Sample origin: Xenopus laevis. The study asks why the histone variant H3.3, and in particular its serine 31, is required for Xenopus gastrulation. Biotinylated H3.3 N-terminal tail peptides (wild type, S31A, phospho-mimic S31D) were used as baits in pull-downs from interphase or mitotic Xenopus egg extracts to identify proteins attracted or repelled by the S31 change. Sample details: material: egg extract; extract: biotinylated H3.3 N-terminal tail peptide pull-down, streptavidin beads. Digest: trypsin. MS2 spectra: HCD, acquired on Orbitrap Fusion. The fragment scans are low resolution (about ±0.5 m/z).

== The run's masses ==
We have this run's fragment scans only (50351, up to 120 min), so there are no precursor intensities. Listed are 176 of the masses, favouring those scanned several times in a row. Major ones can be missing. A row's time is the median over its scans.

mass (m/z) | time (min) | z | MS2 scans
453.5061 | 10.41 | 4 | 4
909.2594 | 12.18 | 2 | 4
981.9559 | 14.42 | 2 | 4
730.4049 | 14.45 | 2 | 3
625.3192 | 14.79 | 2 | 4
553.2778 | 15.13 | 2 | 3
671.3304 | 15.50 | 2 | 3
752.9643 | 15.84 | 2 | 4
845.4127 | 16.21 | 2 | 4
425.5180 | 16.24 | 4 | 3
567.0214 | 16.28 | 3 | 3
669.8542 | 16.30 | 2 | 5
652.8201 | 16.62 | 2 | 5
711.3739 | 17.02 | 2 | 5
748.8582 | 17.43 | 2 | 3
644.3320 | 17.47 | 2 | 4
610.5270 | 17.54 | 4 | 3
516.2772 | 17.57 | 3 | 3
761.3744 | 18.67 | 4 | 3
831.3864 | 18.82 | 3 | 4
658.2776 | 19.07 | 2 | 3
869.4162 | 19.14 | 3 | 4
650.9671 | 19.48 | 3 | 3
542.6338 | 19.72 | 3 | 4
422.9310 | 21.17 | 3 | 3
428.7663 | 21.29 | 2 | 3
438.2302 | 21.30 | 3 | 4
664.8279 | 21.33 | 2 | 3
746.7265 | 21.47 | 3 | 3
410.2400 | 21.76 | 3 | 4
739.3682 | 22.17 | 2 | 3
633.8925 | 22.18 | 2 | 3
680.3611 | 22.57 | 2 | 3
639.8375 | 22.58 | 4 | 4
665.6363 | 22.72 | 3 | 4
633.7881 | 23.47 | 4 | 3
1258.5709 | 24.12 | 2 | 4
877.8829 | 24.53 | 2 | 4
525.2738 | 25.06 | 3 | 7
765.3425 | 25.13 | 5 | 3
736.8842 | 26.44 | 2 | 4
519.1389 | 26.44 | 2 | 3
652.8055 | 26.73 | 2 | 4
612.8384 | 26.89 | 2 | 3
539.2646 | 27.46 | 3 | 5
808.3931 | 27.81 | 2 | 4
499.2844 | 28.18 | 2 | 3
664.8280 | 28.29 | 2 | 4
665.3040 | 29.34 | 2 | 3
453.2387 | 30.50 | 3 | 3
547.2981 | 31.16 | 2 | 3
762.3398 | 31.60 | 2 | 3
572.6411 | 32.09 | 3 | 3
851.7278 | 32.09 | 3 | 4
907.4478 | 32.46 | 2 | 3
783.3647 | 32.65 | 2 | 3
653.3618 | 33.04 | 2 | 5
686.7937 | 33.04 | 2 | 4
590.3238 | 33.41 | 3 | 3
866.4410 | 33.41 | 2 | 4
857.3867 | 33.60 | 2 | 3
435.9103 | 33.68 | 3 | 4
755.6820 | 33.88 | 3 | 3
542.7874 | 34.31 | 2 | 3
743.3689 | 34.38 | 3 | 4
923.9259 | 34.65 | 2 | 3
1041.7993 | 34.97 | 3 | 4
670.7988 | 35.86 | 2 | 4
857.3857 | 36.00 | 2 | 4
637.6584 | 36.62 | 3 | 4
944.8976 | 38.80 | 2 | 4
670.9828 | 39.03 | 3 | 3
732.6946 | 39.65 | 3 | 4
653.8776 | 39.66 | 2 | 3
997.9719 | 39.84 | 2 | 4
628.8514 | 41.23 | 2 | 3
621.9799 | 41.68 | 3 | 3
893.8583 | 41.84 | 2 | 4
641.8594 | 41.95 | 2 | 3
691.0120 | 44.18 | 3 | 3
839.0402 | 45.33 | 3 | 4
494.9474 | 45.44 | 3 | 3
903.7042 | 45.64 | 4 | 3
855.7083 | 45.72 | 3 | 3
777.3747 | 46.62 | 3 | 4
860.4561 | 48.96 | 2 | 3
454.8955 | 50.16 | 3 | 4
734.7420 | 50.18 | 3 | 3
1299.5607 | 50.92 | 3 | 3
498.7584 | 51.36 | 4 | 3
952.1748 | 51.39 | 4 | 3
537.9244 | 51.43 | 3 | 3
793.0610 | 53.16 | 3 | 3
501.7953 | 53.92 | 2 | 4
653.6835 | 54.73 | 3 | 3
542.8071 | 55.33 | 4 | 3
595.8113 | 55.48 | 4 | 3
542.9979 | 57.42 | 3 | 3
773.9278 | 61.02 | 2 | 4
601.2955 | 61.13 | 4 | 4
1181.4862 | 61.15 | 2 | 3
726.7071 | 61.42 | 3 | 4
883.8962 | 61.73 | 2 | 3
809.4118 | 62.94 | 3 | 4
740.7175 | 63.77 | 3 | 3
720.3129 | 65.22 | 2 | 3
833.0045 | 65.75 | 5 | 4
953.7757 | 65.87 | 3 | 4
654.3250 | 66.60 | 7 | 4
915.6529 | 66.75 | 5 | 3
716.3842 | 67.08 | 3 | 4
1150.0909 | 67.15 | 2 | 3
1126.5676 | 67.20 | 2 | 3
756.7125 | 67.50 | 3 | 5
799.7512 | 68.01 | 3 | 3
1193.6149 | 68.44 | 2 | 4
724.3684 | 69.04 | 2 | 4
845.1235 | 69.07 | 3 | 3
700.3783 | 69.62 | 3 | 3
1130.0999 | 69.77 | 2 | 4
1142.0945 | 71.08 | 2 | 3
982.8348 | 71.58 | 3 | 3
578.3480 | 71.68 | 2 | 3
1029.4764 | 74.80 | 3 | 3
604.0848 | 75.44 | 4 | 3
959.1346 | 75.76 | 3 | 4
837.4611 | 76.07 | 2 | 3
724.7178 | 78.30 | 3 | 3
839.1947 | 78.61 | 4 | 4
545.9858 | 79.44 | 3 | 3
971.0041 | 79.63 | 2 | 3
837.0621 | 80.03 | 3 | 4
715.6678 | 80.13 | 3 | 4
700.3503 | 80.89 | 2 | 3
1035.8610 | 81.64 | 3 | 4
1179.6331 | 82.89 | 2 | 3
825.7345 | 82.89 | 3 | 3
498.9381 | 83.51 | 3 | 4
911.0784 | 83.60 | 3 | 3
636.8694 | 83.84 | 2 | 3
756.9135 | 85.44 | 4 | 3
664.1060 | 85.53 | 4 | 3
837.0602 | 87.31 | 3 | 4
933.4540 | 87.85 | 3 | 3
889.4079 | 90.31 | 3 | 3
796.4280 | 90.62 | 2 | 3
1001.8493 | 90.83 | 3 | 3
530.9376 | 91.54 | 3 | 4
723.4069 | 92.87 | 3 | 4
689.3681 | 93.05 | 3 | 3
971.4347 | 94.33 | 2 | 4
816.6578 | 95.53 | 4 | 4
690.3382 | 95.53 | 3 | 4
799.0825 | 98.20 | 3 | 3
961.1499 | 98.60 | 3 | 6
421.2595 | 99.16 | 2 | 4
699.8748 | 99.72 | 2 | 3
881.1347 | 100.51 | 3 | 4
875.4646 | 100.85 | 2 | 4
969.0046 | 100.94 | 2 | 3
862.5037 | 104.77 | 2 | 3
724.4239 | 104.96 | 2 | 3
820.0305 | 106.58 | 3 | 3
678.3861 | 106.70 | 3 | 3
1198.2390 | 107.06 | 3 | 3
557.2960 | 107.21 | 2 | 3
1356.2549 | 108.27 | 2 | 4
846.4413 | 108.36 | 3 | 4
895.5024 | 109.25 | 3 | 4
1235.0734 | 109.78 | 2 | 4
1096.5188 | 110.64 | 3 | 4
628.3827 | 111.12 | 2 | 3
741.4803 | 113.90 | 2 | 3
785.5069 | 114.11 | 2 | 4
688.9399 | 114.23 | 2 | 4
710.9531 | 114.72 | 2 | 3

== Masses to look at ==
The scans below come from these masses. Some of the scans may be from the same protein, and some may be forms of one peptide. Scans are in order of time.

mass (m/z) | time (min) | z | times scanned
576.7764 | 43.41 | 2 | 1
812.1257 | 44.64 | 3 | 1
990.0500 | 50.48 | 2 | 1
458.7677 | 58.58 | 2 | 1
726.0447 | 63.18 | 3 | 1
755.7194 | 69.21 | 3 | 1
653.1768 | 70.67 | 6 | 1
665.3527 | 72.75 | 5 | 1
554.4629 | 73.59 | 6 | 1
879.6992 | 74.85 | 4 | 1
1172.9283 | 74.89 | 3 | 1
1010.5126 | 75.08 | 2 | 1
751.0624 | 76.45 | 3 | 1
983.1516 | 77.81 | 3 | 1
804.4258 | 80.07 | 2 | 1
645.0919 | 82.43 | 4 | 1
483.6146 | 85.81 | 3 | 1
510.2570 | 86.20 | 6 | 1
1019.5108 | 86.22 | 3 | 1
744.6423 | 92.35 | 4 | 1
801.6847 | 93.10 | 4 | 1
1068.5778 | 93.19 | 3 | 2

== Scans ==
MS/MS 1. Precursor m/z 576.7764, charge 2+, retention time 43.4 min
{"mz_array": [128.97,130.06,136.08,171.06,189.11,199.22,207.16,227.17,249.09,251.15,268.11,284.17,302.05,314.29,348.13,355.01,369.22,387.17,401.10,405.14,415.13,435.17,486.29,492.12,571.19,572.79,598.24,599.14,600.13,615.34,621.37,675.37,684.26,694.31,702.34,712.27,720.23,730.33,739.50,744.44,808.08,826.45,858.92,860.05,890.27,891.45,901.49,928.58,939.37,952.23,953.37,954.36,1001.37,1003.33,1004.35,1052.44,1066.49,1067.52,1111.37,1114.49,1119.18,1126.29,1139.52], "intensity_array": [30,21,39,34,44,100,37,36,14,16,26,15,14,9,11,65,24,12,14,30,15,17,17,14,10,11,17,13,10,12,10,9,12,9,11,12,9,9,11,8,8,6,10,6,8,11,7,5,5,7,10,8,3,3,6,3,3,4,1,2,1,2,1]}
Marked peaks:
207.16 → y2 +ST
405.14 → y4 +PT
492.12 → y5 +S
227.17 → b2 +IL
314.29 → b3 +S
415.13 → b4 +T
189.11 → y2-H2O
730.33 → b7-H2O
928.58 → b9-H2O
199.22 → a2
387.17 → a4 or y4-H2O
720.23 → y7-H2O or a7
Likeliest peptide: ILSTMDSPTST
P(correct): 0.99
Protein: acetyl-CoA carboxylase (acaca.S, A0A1L8H7I7)

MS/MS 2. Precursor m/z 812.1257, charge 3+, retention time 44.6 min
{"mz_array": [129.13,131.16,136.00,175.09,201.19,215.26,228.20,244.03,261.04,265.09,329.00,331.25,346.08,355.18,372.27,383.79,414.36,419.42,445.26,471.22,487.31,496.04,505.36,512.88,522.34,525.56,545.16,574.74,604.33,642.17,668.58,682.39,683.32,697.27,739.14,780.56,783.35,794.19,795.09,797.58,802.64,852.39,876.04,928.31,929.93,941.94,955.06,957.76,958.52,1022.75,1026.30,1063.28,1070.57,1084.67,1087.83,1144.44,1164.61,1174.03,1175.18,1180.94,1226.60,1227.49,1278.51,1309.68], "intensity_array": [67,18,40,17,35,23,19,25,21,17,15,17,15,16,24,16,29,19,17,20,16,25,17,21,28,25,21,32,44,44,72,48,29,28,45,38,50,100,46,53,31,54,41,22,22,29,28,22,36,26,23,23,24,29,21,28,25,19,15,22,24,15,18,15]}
Marked peaks:
261.04 → y2 +NK
131.16 → y2 2+
445.26 → y4 +AL
1070.57 → y11
604.33 → y12 2+ +H
228.20 → b4 2+
797.58 → b7 +TIQ
1226.60 → b11
682.39 → b12 2+ +H
739.14 → b13 2+ +I
852.39 → b15 2+ +IL
1144.44 → b22 2+
129.13 → y1-H2O
244.03 → y2-NH3
957.76 → y10 or b18-H2O 2+
1227.49 → b11 isotope
Likeliest peptide: LGQRTIQVENSHIILTGAGALNK as its M+1 isotope
P(correct): 0.99
Protein: acetyl-CoA carboxylase (acaca.S, A0A1L8H7I7)

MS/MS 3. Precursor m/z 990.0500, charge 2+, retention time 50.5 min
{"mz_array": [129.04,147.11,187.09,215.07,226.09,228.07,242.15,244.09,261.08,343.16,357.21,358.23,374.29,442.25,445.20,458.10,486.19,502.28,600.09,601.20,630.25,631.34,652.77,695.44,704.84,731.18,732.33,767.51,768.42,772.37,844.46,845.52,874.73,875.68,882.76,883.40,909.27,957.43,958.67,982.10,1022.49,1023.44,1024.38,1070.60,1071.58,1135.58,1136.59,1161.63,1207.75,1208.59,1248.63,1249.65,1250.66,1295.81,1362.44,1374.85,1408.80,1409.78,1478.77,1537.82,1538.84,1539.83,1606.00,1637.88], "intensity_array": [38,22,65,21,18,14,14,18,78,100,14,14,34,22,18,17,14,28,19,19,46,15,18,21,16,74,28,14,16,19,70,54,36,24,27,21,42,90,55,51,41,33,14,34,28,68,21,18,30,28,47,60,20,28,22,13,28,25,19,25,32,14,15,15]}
Marked peaks:
147.11 → y1 +K
261.08 → y2 +N
374.29 → y3 +L
445.20 → y4 +A
502.28 → y5 +G
630.25 → y7 +GA
731.18 → y8 +T
844.46 → y9 +L
957.43 → y10 +I
1070.60 → y11 +I
1207.75 → y12 +H
1408.80 → y14 +NS
704.84 → y14 2+
1537.82 → y15 +E
883.40 → y17 2+ +QV
215.07 → b2 +TI
343.16 → b3 +Q
442.25 → b4 +V
772.37 → b7 +ENS
909.27 → b8 +H
1022.49 → b9 +I
1135.58 → b10 +I
1248.63 → b11 +L
129.04 → y1-H2O
244.09 → y2-NH3
357.21 → y3-NH3
187.09 → a2
631.34 → y7 isotope
732.33 → y8 isotope
1023.44 → b9 isotope
1071.58 → y11 isotope
1136.59 → b10 isotope
1208.59 → y12 isotope
1409.78 → y14 isotope
Likeliest peptide: TIQVENSHIILTGAGALNK
P(correct): 0.99
Protein: acetyl-CoA carboxylase (acaca.S, A0A1L8H7I7)

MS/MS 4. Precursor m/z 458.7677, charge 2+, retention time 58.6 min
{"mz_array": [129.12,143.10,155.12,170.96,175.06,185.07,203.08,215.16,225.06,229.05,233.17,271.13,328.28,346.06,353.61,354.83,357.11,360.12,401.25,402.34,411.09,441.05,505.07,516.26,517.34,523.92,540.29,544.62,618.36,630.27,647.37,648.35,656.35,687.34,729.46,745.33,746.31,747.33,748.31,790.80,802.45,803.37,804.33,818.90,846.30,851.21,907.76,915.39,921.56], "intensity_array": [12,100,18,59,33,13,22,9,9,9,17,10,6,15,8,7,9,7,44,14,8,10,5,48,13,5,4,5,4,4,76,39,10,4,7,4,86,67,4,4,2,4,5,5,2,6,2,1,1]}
Marked peaks:
175.06 → y1 +R
516.26 → y4 +DLL
647.37 → y5 +M
746.31 → y6 +V
170.96 → b2 +AV
271.13 → y2-NH3
630.27 → y5-NH3
729.46 → y6-NH3
143.10 → a2
401.25 → y3 or b4
517.34 → y4 isotope
648.35 → y5 isotope
Likeliest peptide: AVVMDLLR
P(correct): 0.99
Protein: acetyl-CoA carboxylase (acaca.S, A0A1L8H7I7)

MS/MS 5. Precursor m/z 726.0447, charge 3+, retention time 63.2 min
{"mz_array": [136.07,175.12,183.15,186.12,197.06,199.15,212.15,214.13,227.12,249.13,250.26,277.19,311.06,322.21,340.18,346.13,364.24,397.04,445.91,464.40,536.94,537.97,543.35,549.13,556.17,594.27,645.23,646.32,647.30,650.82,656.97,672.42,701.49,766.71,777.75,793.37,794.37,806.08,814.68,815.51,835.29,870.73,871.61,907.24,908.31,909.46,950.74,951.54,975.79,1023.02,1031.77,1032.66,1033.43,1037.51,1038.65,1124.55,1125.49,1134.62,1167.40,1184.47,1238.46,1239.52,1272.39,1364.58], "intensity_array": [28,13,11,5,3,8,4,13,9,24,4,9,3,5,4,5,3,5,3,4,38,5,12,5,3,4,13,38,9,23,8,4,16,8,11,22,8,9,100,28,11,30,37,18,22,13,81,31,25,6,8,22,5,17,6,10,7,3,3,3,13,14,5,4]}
Marked peaks:
175.12 → y1 +R
536.94 → y9 2+
594.27 → y10 2+ +D
701.49 → y12 2+ +LT
814.68 → y14 2+ +PE
543.35 → y14 3+
871.61 → y15 2+ +N
907.24 → y16 2+ +A
950.74 → y17 2+ +S
277.19 → b2 +IY
364.24 → b3 +S
549.13 → b5 +AN
1023.02 → y18-H2O 2+
346.13 → b3-H2O
249.13 → a2
645.23 → b12 2+ or y11 2+
646.32 → y5 or b6
136.07 → immonium Y
Likeliest peptide: IYSANPELTDGQIQAMLRR
P(correct): 0.99
Protein: acetyl-CoA carboxylase (acaca.S, A0A1L8H7I7)

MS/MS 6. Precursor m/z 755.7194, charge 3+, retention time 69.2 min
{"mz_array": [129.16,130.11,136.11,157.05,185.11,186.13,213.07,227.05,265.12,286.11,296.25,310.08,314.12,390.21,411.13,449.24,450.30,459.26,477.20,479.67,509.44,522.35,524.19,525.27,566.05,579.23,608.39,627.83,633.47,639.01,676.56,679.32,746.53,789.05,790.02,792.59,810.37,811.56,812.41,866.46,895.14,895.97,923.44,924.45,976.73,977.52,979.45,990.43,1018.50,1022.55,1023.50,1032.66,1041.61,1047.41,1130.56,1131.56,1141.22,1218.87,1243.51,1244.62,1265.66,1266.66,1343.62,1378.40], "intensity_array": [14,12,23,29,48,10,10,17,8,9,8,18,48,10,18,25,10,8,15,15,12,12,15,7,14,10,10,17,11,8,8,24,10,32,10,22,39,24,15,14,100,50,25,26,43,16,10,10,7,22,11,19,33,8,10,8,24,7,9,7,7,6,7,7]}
Marked peaks:
310.08 → y2 +YK
411.13 → y3 +T
524.19 → y4 +I
810.37 → y7 +GND
923.44 → y8 +I
1022.55 → y9 +V
789.05 → y14 2+
895.14 → y16 2+ +PD
976.73 → y17 2+ +Y
185.11 → b2 +SP
314.12 → b3 +E
477.20 → b4 +Y
509.44 → b9 2+
1130.56 → b10 +I
566.05 → b10 2+
1243.51 → b11 +I
129.16 → y1-H2O
459.26 → b4-H2O
157.05 → a2
286.11 → a3
136.11 → immonium Y
525.27 → y4 isotope
811.56 → y7 isotope
1023.50 → y9 isotope
1131.56 → b10 isotope
1244.62 → b11 isotope
Likeliest peptide: SPEYPDGRDIIVIGNDITYK
P(correct): 0.99
Protein: acetyl-CoA carboxylase (acaca.S, A0A1L8H7I7)

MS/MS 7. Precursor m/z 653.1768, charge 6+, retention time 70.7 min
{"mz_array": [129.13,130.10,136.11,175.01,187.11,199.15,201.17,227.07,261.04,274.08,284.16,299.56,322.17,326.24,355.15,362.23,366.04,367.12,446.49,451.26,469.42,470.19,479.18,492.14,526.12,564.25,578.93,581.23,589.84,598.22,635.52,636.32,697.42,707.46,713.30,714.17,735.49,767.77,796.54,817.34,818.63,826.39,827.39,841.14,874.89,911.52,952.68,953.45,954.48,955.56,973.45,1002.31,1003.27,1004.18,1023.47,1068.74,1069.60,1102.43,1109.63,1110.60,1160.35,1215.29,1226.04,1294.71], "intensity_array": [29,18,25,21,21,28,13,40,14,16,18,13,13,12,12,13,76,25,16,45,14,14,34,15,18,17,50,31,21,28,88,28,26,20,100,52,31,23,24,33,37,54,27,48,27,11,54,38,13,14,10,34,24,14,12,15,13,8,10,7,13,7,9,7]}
Marked peaks:
175.01 → y1 +R
274.08 → y2 +V
578.93 → y10 2+
635.52 → y11 2+ +I
818.63 → y14 2+ +TQH
952.68 → y16 2+ +HM
1002.31 → y17 2+ +V
1102.43 → y19 2+ +SI
735.49 → y19 3+
817.34 → y21 3+ +MD
841.14 → y22 3+ +A
598.22 → b5
697.42 → b6 +V
1068.74 → b9 +QEN
1294.71 → b11 +PE
955.56 → y8-NH3
Likeliest peptide: QIRSLVQENPEVAMDSIVHMTQHISPTQRAEIVR as its M+1 isotope
P(correct): 0.99
Protein: acetyl-CoA carboxylase (acaca.S, A0A1L8H7I7)

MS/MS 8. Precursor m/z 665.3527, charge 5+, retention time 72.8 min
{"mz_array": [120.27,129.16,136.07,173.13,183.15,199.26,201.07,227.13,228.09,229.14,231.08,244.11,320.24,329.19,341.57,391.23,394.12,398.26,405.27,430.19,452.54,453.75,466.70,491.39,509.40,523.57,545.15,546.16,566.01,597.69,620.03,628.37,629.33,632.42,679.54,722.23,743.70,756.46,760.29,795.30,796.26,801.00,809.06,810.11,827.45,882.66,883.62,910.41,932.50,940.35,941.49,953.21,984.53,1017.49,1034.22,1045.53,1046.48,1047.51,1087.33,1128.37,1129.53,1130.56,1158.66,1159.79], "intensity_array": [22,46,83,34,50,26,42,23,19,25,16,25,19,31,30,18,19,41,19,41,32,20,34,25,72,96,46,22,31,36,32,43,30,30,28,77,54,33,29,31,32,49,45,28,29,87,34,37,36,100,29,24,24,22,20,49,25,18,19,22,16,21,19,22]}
Marked peaks:
329.19 → y3 +PGR
430.19 → y4 +T
545.15 → y5 +D
341.57 → y6 2+ +H
795.30 → y7 +L
398.26 → y7 2+
910.41 → y8 +D
491.39 → y9 2+ +A
1128.37 → y10 +F
827.45 → y15 2+
597.69 → y16 3+ +H
1034.22 → y18 2+ +IY
722.23 → y19 3+ +P
932.50 → b7
466.70 → b7 2+
1045.53 → b8 +L
1158.66 → b9 +L
628.37 → b10 2+ or a5
984.53 → b16 2+ or y25 3+
136.07 → immonium Y
546.16 → y5 isotope
1046.48 → b8 isotope
1129.53 → y10 isotope
Likeliest peptide: LKEREEFLLPIYHQVAVQFADLHDTPGR as its M+1 isotope
P(correct): 0.70
Lower-ranked matches: LKEREEFLLPIYHQVAVQ[Deamidated]FADLHDTPGR (0.15); other (0.15)
Protein: acetyl-CoA carboxylase (acaca.S, A0A1L8H7I7)

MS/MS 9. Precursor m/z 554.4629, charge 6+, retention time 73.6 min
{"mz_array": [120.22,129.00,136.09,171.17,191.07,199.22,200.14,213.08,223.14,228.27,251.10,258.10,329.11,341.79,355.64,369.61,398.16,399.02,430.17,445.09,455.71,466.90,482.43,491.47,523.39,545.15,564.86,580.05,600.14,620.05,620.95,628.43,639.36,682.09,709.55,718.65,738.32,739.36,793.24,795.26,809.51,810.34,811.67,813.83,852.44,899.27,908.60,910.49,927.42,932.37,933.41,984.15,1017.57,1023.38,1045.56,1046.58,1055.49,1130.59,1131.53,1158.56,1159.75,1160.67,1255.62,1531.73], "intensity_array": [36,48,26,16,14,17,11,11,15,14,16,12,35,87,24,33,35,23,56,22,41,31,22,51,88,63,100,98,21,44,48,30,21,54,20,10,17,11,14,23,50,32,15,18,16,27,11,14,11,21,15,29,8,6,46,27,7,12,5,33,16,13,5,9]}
Marked peaks:
329.11 → y3 +PGR
430.17 → y4 +T
545.15 → y5 +D
682.09 → y6 +H
341.79 → y6 2+
795.26 → y7 +L
398.16 → y7 2+
910.49 → y8 +D
455.71 → y8 2+
491.47 → y9 2+ +A
564.86 → y10 2+ +F
932.37 → b7
466.90 → b7 2+
1045.56 → b8 +L
523.39 → b8 2+
1158.56 → b9 +L
580.05 → b9 2+
1255.62 → b10 +P
628.43 → b10 2+
1531.73 → b12 +IY
899.27 → b14 2+ +HQ
984.15 → b16 2+ +VA
639.36 → b5-NH3
1017.57 → a8
1130.59 → a9 or y20-NH3 2+
136.09 → immonium Y
933.41 → b7 isotope
1046.58 → b8 isotope
1159.75 → b9 isotope
Likeliest peptide: LKEREEFLLPIYHQVAVQFADLHDTPGR
P(correct): 0.50
Lower-ranked matches: LKEREEFLIPIYHQVAVQFADLHDTPGR (0.50)
Protein: acetyl-CoA carboxylase (acaca.S, A0A1L8H7I7)

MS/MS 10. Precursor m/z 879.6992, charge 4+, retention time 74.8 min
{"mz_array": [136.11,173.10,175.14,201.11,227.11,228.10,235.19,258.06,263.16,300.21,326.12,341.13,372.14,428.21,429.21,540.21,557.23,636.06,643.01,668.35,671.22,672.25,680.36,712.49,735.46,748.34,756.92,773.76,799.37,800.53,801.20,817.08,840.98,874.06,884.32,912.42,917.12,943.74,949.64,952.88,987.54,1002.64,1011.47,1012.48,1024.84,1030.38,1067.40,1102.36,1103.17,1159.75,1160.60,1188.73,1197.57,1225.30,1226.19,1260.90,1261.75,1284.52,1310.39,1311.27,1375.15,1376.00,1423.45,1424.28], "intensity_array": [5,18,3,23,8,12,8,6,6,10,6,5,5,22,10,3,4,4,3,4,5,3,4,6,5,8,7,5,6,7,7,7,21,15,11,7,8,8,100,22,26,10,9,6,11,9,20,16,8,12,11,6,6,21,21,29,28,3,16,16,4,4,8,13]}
Marked peaks:
175.14 → y1 +R
372.14 → y6 2+
884.32 → y15 2+
952.88 → y16 2+ +H
1102.36 → y19 2+ +SIV
1159.75 → y20 2+ +D
1225.30 → y21 2+ +M
1260.90 → y22 2+ +A
840.98 → y22 3+
1310.39 → y23 2+ +V
874.06 → y23 3+
1423.45 → y25 2+ +PE
949.64 → y25 3+
987.54 → y26 3+ +N
1030.38 → y27 3+ +E
201.11 → b2 +SL
300.21 → b3 +V
428.21 → b4 +Q
557.23 → b5 +E
671.22 → b6 +N
1067.40 → b10
540.21 → b5-NH3
173.10 → a2
Likeliest peptide: SLVQENPEVAMDSIVHMTQHISPTQRAEIVR
P(correct): 0.99
Protein: acetyl-CoA carboxylase (acaca.S, A0A1L8H7I7)

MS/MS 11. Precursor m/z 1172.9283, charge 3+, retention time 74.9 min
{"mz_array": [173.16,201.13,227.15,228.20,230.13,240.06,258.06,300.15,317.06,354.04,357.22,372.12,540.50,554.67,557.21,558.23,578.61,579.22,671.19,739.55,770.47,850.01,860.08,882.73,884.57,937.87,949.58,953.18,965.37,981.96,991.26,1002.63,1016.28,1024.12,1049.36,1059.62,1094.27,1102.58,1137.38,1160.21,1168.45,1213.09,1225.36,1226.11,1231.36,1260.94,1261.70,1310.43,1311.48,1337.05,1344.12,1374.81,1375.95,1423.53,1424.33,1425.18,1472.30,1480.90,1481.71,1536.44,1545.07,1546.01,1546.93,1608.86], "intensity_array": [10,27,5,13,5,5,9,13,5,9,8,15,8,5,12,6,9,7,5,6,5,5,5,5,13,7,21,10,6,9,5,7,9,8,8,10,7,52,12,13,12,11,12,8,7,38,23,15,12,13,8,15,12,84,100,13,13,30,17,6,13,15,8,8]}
Compared with scan 10, the neutral mass is about 1.00 Da heavier. Recurring here: that scan's y16 2+, y19 2+, y20 2+, y21 2+, y22 2+, y23 2+, y25 2+ and y25 3+.
Marked peaks:
372.12 → y6 2+
579.22 → y10 2+
884.57 → y15 2+
953.18 → y16 2+ +H
1002.63 → y17 2+ +V
1102.58 → y19 2+ +SI
1160.21 → y20 2+ +D
1225.36 → y21 2+ +M
1260.94 → y22 2+ +A
1310.43 → y23 2+ +V
1423.53 → y25 2+ +PE
949.58 → y25 3+
1480.90 → y26 2+ +N
1545.07 → y27 2+ +E
201.13 → b2 +SL
300.15 → b3 +V
557.21 → b5 +QE
671.19 → b6 +N
991.26 → b18 2+
882.73 → b24 3+
1536.44 → y27-H2O 2+
1049.36 → b10-H2O
173.16 → a2
558.23 → b5 isotope
Likeliest peptide: SLVQENPEVAMDSIVHMTQHISPTQ[Deamidated]RAEIVR
P(correct): 0.60
Lower-ranked matches: SLVQENPEVAMDSIVHMTQ[Deamidated]HISPTQRAEIVR (0.30)
Protein: acetyl-CoA carboxylase (acaca.S, A0A1L8H7I7)

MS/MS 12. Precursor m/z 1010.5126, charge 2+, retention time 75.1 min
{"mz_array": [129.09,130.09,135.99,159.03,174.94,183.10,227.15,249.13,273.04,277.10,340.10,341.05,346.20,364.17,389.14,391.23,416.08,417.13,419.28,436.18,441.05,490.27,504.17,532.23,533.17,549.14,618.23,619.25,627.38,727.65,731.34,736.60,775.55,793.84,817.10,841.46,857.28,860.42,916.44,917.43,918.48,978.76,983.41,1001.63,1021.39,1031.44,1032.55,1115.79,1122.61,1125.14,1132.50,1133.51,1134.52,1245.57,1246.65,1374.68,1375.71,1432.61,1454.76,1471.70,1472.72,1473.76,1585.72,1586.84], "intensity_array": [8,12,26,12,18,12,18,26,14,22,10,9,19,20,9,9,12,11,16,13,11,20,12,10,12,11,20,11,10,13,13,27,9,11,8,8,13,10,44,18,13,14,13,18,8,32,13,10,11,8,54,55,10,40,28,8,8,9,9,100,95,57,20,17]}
Compared with scan 5, the neutral mass is about 156.10 Da lighter. Shared peaks include scan 5's b2, b3, b5 and y1. Moved by the same mass, divided by the ion's charge: scan 5's y14 2+ to 736.60 (y13 2+ here), y15 2+ to 793.84 (y14 2+ here).
Marked peaks:
174.94 → y1 +R
419.28 → y3 +ML
490.27 → y4 +A
618.23 → y5 +Q
731.34 → y6 +I
916.44 → y8 +GQ
1031.44 → y9 +D
1132.50 → y10 +T
1245.57 → y11 +L
1374.68 → y12 +E
1471.70 → y13 +P
736.60 → y13 2+
1585.72 → y14 +N
793.84 → y14 2+
277.10 → b2 +IY
364.17 → b3 +S
549.14 → b5 +AN
841.46 → y7-H2O
346.20 → b3-H2O
532.23 → b5-NH3
249.13 → a2
860.42 → a8
1133.51 → a11
1001.63 → parent-H2O 2+
135.99 → immonium Y
619.25 → y5 isotope
917.43 → y8 isotope
1032.55 → y9 isotope
1246.65 → y11 isotope
1375.71 → y12 isotope
1472.72 → y13 isotope
1586.84 → y14 isotope
Likeliest peptide: IYSANPELTDGQIQAMLR
P(correct): 0.99
Protein: acetyl-CoA carboxylase (acaca.S, A0A1L8H7I7)

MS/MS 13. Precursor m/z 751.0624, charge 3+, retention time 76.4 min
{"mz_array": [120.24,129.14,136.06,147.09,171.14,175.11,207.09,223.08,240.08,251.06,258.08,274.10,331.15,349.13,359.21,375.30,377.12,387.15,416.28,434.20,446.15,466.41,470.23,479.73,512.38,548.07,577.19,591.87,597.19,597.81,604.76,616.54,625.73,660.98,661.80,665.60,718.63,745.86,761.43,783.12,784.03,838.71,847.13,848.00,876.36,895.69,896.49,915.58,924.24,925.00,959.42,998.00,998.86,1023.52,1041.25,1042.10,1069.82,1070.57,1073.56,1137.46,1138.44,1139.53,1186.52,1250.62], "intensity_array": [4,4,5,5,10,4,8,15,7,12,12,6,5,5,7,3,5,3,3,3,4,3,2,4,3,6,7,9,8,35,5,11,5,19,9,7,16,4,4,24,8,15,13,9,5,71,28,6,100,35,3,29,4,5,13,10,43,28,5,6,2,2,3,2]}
Marked peaks:
175.11 → y1 +R
375.30 → y3 +LS
718.63 → y12 2+
783.12 → y13 2+ +E
847.13 → y14 2+ +Q
895.69 → y15 2+ +P
597.81 → y15 3+
924.24 → y16 2+ +G
616.54 → y16 3+
998.00 → y17 2+ +F
1041.25 → y18 2+ +S
1069.82 → y19 2+ +G
171.14 → b2 +IG
258.08 → b3 +S
240.08 → b3-H2O
387.15 → b4-H2O
1139.53 → b11-H2O
660.98 → y11 2+ or b12 2+
120.24 → immonium F
136.06 → immonium Y
Likeliest peptide: IGSFGPQEDLLYLRASELSR
P(correct): 0.99
Protein: acetyl-CoA carboxylase (acaca.S, A0A1L8H7I7)

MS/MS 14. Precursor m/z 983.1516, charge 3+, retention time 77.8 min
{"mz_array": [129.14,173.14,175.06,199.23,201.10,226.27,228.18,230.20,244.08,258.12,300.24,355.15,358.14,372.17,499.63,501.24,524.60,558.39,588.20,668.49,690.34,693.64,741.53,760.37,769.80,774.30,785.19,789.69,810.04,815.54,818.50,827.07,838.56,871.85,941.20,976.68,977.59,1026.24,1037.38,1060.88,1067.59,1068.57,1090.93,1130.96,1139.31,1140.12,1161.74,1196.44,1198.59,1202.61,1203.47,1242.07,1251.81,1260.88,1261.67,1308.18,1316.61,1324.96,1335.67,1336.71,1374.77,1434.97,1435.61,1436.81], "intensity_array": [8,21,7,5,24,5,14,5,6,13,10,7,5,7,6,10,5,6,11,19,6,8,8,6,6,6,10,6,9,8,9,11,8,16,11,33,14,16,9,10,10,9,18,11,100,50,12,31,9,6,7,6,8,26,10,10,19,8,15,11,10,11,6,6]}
Against scan 10, this peptide measures about 568.33 Da lighter. Recurring here: scan 10's b2, b3 and y1. Moved by the same mass, divided by the ion's charge: scan 10's y16 2+ to 668.49 (y11 2+ here), y22 2+ to 976.68 (y17 2+ here), y23 2+ to 1026.24 (y18 2+ here), y25 2+ to 1139.31 (y20 2+ here).
Marked peaks:
175.06 → y1 +R
501.24 → y4 +PTQ
588.20 → y5 +S
838.56 → y7 +HI
1335.67 → y11
668.49 → y11 2+
774.30 → y13 2+ +IV
976.68 → y17 2+
1026.24 → y18 2+ +V
1090.93 → y19 2+ +E
1139.31 → y20 2+ +P
1196.44 → y21 2+ +N
1260.88 → y22 2+ +E
1324.96 → y23 2+ +Q
201.10 → b2 +SL
300.24 → b3 +V
1251.81 → y22-H2O 2+
173.14 → a2
941.20 → y16 2+ or b17 2+
1067.59 → y9 or b10
1198.59 → y10 or b11
1336.71 → y11 isotope
Likeliest peptide: SLVQENPEVAMDSIVHMTQHISPTQR
P(correct): 0.99
Protein: acetyl-CoA carboxylase (acaca.S, A0A1L8H7I7)

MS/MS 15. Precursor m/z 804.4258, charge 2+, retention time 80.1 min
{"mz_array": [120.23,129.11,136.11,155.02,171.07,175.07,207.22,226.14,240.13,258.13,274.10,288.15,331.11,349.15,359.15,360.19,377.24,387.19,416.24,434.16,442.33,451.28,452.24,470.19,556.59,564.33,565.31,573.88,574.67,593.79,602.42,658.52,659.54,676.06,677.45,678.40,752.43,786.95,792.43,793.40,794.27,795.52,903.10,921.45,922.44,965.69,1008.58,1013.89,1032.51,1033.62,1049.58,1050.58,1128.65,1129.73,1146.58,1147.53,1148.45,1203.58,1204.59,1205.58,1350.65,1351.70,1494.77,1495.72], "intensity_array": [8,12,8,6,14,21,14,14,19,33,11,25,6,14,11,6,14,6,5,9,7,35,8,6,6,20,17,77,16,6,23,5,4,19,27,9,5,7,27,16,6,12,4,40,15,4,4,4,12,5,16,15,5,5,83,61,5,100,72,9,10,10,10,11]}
Relative to scan 13, the neutral mass is about 643.33 Da lighter. The peaks in common include scan 13's b2, b3 and y1. Moved by the same mass, divided by the ion's charge: scan 13's y15 2+ to 573.88 (y9 2+ here), y16 2+ to 602.42 (y10 2+ here), y17 2+ to 676.06 (y11 2+ here).
Marked peaks:
175.07 → y1 +R
288.15 → y2 +L
451.28 → y3 +Y
564.33 → y4 +L
677.45 → y5 +L
792.43 → y6 +D
921.45 → y7 +E
1049.58 → y8 +Q
1146.58 → y9 +P
573.88 → y9 2+
1203.58 → y10 +G
602.42 → y10 2+
1350.65 → y11 +F
676.06 → y11 2+
1494.77 → y13 +GS
171.07 → b2 +IG
258.13 → b3 +S
1032.51 → y8-NH3
1128.65 → y9-H2O
240.13 → b3-H2O
387.19 → b4-H2O
377.24 → a4
434.16 → a5 or y3-NH3
795.52 → parent-H2O 2+
120.23 → immonium F
136.11 → immonium Y
452.24 → y3 isotope
678.40 → y5 isotope
793.40 → y6 isotope
922.44 → y7 isotope
1033.62 → y8-NH3 isotope
1147.53 → y9 isotope
1204.59 → y10 isotope
1351.70 → y11 isotope
1495.72 → y13 isotope
Likeliest peptide: IGSFGPQEDLLYLR
P(correct): 0.99
Protein: acetyl-CoA carboxylase (acaca.S, A0A1L8H7I7)

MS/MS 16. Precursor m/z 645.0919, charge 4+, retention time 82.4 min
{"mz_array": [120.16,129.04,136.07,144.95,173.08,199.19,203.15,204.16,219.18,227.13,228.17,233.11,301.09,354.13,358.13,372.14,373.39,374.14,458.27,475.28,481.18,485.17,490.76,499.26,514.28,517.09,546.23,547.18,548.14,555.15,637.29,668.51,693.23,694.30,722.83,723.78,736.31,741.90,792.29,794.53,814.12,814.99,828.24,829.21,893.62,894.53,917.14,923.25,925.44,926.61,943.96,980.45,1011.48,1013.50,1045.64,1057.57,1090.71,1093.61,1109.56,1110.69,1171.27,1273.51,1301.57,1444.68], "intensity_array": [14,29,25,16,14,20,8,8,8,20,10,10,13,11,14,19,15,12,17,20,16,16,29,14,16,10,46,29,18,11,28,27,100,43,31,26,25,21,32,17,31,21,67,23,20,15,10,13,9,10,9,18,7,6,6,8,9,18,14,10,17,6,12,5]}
Marked peaks:
475.28 → y3 +NWR
546.23 → y4 +A
693.23 → y5 +F
792.29 → y6 +V
923.25 → y7 +M
925.44 → y15 2+
736.31 → y18 3+ +IKD
173.08 → b2 +TA
301.09 → b3 +Q
372.14 → b4 +A
485.17 → b5 +I
1444.68 → b13
722.83 → b13 2+
828.24 → b15 2+ +PL
893.62 → b16 2+ +M
1109.56 → b20 2+
458.27 → y3-NH3
354.13 → b4-H2O
144.95 → a2
120.16 → immonium F
694.30 → y5 isotope
Likeliest peptide: TAQAIKDFNREGLPLMVFANWR
P(correct): 0.99
Protein: acetyl-CoA carboxylase (acaca.S, A0A1L8H7I7)

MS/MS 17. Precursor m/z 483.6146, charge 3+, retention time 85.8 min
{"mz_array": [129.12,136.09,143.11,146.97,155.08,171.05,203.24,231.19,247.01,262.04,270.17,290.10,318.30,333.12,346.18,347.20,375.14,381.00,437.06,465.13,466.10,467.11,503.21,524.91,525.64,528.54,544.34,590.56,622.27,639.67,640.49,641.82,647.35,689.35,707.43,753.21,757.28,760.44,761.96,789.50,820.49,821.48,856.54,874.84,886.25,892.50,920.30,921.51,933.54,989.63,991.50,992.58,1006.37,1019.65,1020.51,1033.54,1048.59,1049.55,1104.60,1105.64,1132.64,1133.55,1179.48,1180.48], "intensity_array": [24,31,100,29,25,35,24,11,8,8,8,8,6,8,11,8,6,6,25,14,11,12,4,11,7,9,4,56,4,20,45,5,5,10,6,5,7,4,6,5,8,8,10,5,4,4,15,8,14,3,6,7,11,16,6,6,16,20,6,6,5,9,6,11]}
Relative to scan 4, this peptide measures about 532.30 Da heavier. Shared peaks include scan 4's b2. Moved by the same mass: scan 4's y1 to 707.43 (y5 here), y4 to 1048.59 (y8 here), y5 to 1179.48 (y9 here).
Marked peaks:
146.97 → y1 +K
707.43 → y5
820.49 → y6 +L
933.54 → y7 +L
467.11 → y7 2+
1048.59 → y8 +D
524.91 → y8 2+
1179.48 → y9 +M
590.56 → y9 2+
639.67 → y10 2+ +V
171.05 → b2 +AV
270.17 → b3 +V
129.12 → y1-H2O
143.11 → a2
689.35 → y11 2+ or y5-H2O
136.09 → immonium Y
Likeliest peptide: AVVMDLLRQYLK
P(correct): 0.99
Protein: acetyl-CoA carboxylase (acaca.S, A0A1L8H7I7)

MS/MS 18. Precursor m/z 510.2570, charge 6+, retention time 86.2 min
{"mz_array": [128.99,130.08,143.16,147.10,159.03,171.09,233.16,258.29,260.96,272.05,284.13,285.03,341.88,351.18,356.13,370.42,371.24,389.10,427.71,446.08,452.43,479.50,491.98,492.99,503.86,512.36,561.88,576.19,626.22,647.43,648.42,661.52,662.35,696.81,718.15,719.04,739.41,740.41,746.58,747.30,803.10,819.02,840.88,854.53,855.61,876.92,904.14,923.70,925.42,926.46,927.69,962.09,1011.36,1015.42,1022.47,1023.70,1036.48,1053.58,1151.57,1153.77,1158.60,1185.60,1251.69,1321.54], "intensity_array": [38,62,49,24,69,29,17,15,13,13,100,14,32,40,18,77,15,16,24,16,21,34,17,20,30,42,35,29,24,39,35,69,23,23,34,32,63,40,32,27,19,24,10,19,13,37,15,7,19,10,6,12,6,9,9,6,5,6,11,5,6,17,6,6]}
Marked peaks:
147.10 → y1 +K
351.18 → y3 +GF
739.41 → y6 +PYK
370.42 → y6 2+
427.71 → y7 2+ +D
925.42 → y8 +A
1022.47 → y9 +P
171.09 → b2 +IG
284.13 → b3 +L
718.15 → b12 2+
128.99 → y1-H2O
130.08 → y1-NH3
143.16 → a2
803.10 → b14 2+ or y14-H2O 2+
854.53 → y7 or a8
159.03 → immonium W
926.46 → y8 isotope
Likeliest peptide: IGLAEEIRHMFHVAWEDPADPYKGFK
P(correct): 0.99
Protein: acetyl-CoA carboxylase (acaca.S, A0A1L8H7I7)

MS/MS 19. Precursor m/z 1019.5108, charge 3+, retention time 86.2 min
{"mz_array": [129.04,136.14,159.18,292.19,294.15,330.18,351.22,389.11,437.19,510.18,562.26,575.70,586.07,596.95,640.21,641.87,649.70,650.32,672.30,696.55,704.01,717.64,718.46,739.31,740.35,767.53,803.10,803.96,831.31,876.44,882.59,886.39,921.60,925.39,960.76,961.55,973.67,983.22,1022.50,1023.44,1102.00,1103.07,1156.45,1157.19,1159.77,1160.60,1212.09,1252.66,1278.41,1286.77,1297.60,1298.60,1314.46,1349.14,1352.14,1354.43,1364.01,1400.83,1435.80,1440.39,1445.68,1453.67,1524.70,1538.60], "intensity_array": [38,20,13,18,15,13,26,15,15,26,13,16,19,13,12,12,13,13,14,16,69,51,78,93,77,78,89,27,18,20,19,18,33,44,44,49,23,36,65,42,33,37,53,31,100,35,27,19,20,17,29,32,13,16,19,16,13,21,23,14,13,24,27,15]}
The same neutral mass as scan 18, at another charge and at about the same time. Shared peaks include scan 18's y3, y6, y8 and y9.
Marked peaks:
294.15 → y2 +FK
351.22 → y3 +G
739.31 → y6 +PYK
925.39 → y8 +AD
1022.50 → y9 +P
1352.14 → y22 2+
882.59 → b8
510.18 → b9 2+ +H
575.70 → b10 2+ +M
1297.60 → b11 +F
649.70 → b11 2+
717.64 → b12 2+ +H
767.53 → b13 2+ +V
803.10 → b14 2+ +A
960.76 → b16 2+ +WE
1102.00 → b19 2+ +DPA
1159.77 → b20 2+ +D
129.04 → y1-H2O
136.14 → immonium Y
159.18 → immonium W
1023.44 → y9 isotope
Likeliest peptide: IGLAEEIRHMFHVAWEDPADPYKGFK
P(correct): 0.99
Protein: acetyl-CoA carboxylase (acaca.S, A0A1L8H7I7)

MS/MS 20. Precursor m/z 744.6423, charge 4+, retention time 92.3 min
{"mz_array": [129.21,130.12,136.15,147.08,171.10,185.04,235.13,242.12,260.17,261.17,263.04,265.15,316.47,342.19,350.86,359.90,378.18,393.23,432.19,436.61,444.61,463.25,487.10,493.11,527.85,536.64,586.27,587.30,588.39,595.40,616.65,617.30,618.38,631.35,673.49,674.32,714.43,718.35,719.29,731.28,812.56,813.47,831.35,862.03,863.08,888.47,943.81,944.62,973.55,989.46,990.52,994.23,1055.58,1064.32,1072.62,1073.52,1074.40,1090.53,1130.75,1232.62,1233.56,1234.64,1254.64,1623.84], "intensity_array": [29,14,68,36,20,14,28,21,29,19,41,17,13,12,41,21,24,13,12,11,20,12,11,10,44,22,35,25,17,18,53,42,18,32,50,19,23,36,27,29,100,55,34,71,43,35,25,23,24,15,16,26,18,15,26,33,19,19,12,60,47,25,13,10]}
Marked peaks:
147.08 → y1 +K
260.17 → y2 +I
1232.62 → y10
617.30 → y10 2+
673.49 → y11 2+ +I
731.28 → y12 2+ +D
1623.84 → y13 +Y
812.56 → y13 2+
862.03 → y14 2+ +V
994.23 → y16 2+ +TY
432.19 → b3 +RFQ
631.35 → b5 +AQ
316.47 → b5 2+
718.35 → b6 +S
359.90 → b6 2+
831.35 → b7 +L
888.47 → b8 +G
444.61 → b8 2+
989.46 → b9 +T
1090.53 → b10 +T
242.12 → y2-H2O
1072.62 → b10-H2O
943.81 → y15 2+ or b24 3+
1073.52 → y18 2+ or b10-NH3
136.15 → immonium Y
1233.56 → y10 isotope
Likeliest peptide: RFQAQSLGTTYVYDIPEMFRQALIK
P(correct): 0.99
Protein: acetyl-CoA carboxylase (acaca.S, A0A1L8H7I7)

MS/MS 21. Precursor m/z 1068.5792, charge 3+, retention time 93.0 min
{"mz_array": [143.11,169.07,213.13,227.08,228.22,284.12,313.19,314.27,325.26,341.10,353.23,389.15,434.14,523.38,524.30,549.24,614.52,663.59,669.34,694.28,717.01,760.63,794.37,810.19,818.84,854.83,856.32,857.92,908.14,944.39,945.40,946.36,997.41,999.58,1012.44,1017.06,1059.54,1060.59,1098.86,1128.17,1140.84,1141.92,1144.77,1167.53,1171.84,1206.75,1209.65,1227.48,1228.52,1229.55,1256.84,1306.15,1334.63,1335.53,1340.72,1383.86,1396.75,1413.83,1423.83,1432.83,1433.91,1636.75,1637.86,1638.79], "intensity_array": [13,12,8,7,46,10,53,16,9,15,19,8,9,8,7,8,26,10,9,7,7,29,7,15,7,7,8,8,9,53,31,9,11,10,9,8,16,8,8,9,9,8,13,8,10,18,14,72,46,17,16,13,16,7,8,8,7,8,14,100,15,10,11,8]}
Marked peaks:
434.14 → y4
549.24 → y5 +D
389.15 → y7 2+ +NL
944.39 → y9 +PA
1059.54 → y10 +D
1227.48 → y12 +PA
614.52 → y12 2+
1413.83 → y14 +SV
1206.75 → y23 2+
1306.15 → y25 2+ +VV
1334.63 → y26 2+ +G
1383.86 → y27 2+ +V
228.22 → b3 +LGG
341.10 → b4 +I
1209.65 → y12-H2O
1396.75 → y14-NH3
997.41 → y19-H2O 2+
143.11 → a2
313.19 → a4
945.40 → y9 isotope
1060.59 → y10 isotope
1228.52 → y12 isotope
Likeliest peptide: LGGIPVGVVAVETRTVELSVPADPANLDSEAK
P(correct): 0.90
Protein: acetyl-CoA carboxylase (acaca.S, A0A1L8H7I7)

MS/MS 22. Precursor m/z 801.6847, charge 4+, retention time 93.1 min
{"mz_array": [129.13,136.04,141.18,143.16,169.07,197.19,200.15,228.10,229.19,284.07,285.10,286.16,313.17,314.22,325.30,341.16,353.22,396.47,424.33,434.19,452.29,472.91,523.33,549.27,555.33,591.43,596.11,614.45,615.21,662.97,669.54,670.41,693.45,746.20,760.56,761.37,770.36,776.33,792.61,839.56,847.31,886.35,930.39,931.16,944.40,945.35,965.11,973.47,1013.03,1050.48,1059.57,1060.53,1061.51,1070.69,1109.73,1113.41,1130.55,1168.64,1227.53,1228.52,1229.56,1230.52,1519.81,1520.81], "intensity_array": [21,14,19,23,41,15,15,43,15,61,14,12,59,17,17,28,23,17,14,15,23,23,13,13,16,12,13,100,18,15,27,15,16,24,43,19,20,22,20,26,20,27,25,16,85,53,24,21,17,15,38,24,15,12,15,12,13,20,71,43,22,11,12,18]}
Same neutral mass as scan 21, at another charge and at about the same time. Recurring here: that scan's b3, b4, y4, y5, y9, y10, y12 and y12 2+.
Marked peaks:
434.19 → y4
549.27 → y5 +D
776.33 → y7 +NL
847.31 → y8 +A
424.33 → y8 2+
944.40 → y9 +P
1059.57 → y10 +D
1227.53 → y12 +PA
614.45 → y12 2+
228.10 → b3 +LGG
341.16 → b4 +I
693.45 → b8
839.56 → b17 2+
129.13 → y1-H2O
143.16 → a2
313.17 → a4
200.15 → a3 or y2-H2O
1130.55 → y11 or b23 2+
945.35 → y9 isotope
1060.53 → y10 isotope
1228.52 → y12 isotope
Likeliest peptide: LGGIPVGVVAVETRTVELSVPADPANLDSEAK
P(correct): 0.90
Protein: acetyl-CoA carboxylase (acaca.S, A0A1L8H7I7)

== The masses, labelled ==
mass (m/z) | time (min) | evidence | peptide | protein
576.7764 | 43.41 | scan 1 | ILSTMDSPTST | acaca.S
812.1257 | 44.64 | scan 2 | LGQRTIQVENSHIILTGAGALNK as its M+1 isotope | acaca.S
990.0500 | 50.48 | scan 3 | TIQVENSHIILTGAGALNK | acaca.S
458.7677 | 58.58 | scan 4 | AVVMDLLR | acaca.S
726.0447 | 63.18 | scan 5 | IYSANPELTDGQIQAMLRR | acaca.S
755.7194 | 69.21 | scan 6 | SPEYPDGRDIIVIGNDITYK | acaca.S
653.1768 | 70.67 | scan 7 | QIRSLVQENPEVAMDSIVHMTQHISPTQRAEIVR as its M+1 isotope | acaca.S
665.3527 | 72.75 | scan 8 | LKEREEFLLPIYHQVAVQFADLHDTPGR as its M+1 isotope (modification uncertain) | acaca.S
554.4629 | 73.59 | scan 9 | LKEREEFLLPIYHQVAVQFADLHDTPGR (I or L uncertain) | acaca.S
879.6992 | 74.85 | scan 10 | SLVQENPEVAMDSIVHMTQHISPTQRAEIVR | acaca.S
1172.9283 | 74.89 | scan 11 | SLVQENPEVAMDSIVHMTQHISPTQ[Deamidated]RAEIVR (site uncertain) | acaca.S
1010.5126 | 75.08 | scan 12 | IYSANPELTDGQIQAMLR | acaca.S
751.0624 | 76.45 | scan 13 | IGSFGPQEDLLYLRASELSR | acaca.S
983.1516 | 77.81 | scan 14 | SLVQENPEVAMDSIVHMTQHISPTQR | acaca.S
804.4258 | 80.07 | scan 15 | IGSFGPQEDLLYLR | acaca.S
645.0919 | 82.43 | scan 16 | TAQAIKDFNREGLPLMVFANWR | acaca.S
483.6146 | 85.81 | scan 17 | AVVMDLLRQYLK | acaca.S
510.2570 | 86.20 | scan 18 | IGLAEEIRHMFHVAWEDPADPYKGFK | acaca.S
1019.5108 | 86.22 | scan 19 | IGLAEEIRHMFHVAWEDPADPYKGFK | acaca.S
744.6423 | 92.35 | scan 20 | RFQAQSLGTTYVYDIPEMFRQALIK | acaca.S
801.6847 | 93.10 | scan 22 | LGGIPVGVVAVETRTVELSVPADPANLDSEAK | acaca.S
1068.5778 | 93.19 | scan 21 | LGGIPVGVVAVETRTVELSVPADPANLDSEAK | acaca.S

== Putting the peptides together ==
- Scans 1, 2, 3, 4, 5, 6, 7, 8, 9, 10, 11, 12, 13, 14, 15, 16, 17, 18, 19, 20, 21 and 22: 18 peptides of acetyl-CoA carboxylase (acaca.S, A0A1L8H7I7). These scans cover residues 985-996, 1589-1613, 1670-1709, 1726-1751, 1836-1858, 1980-2011, 2028-2049, 2170-2197, 2234-2252 and 2305-2349 of its 2349 residues.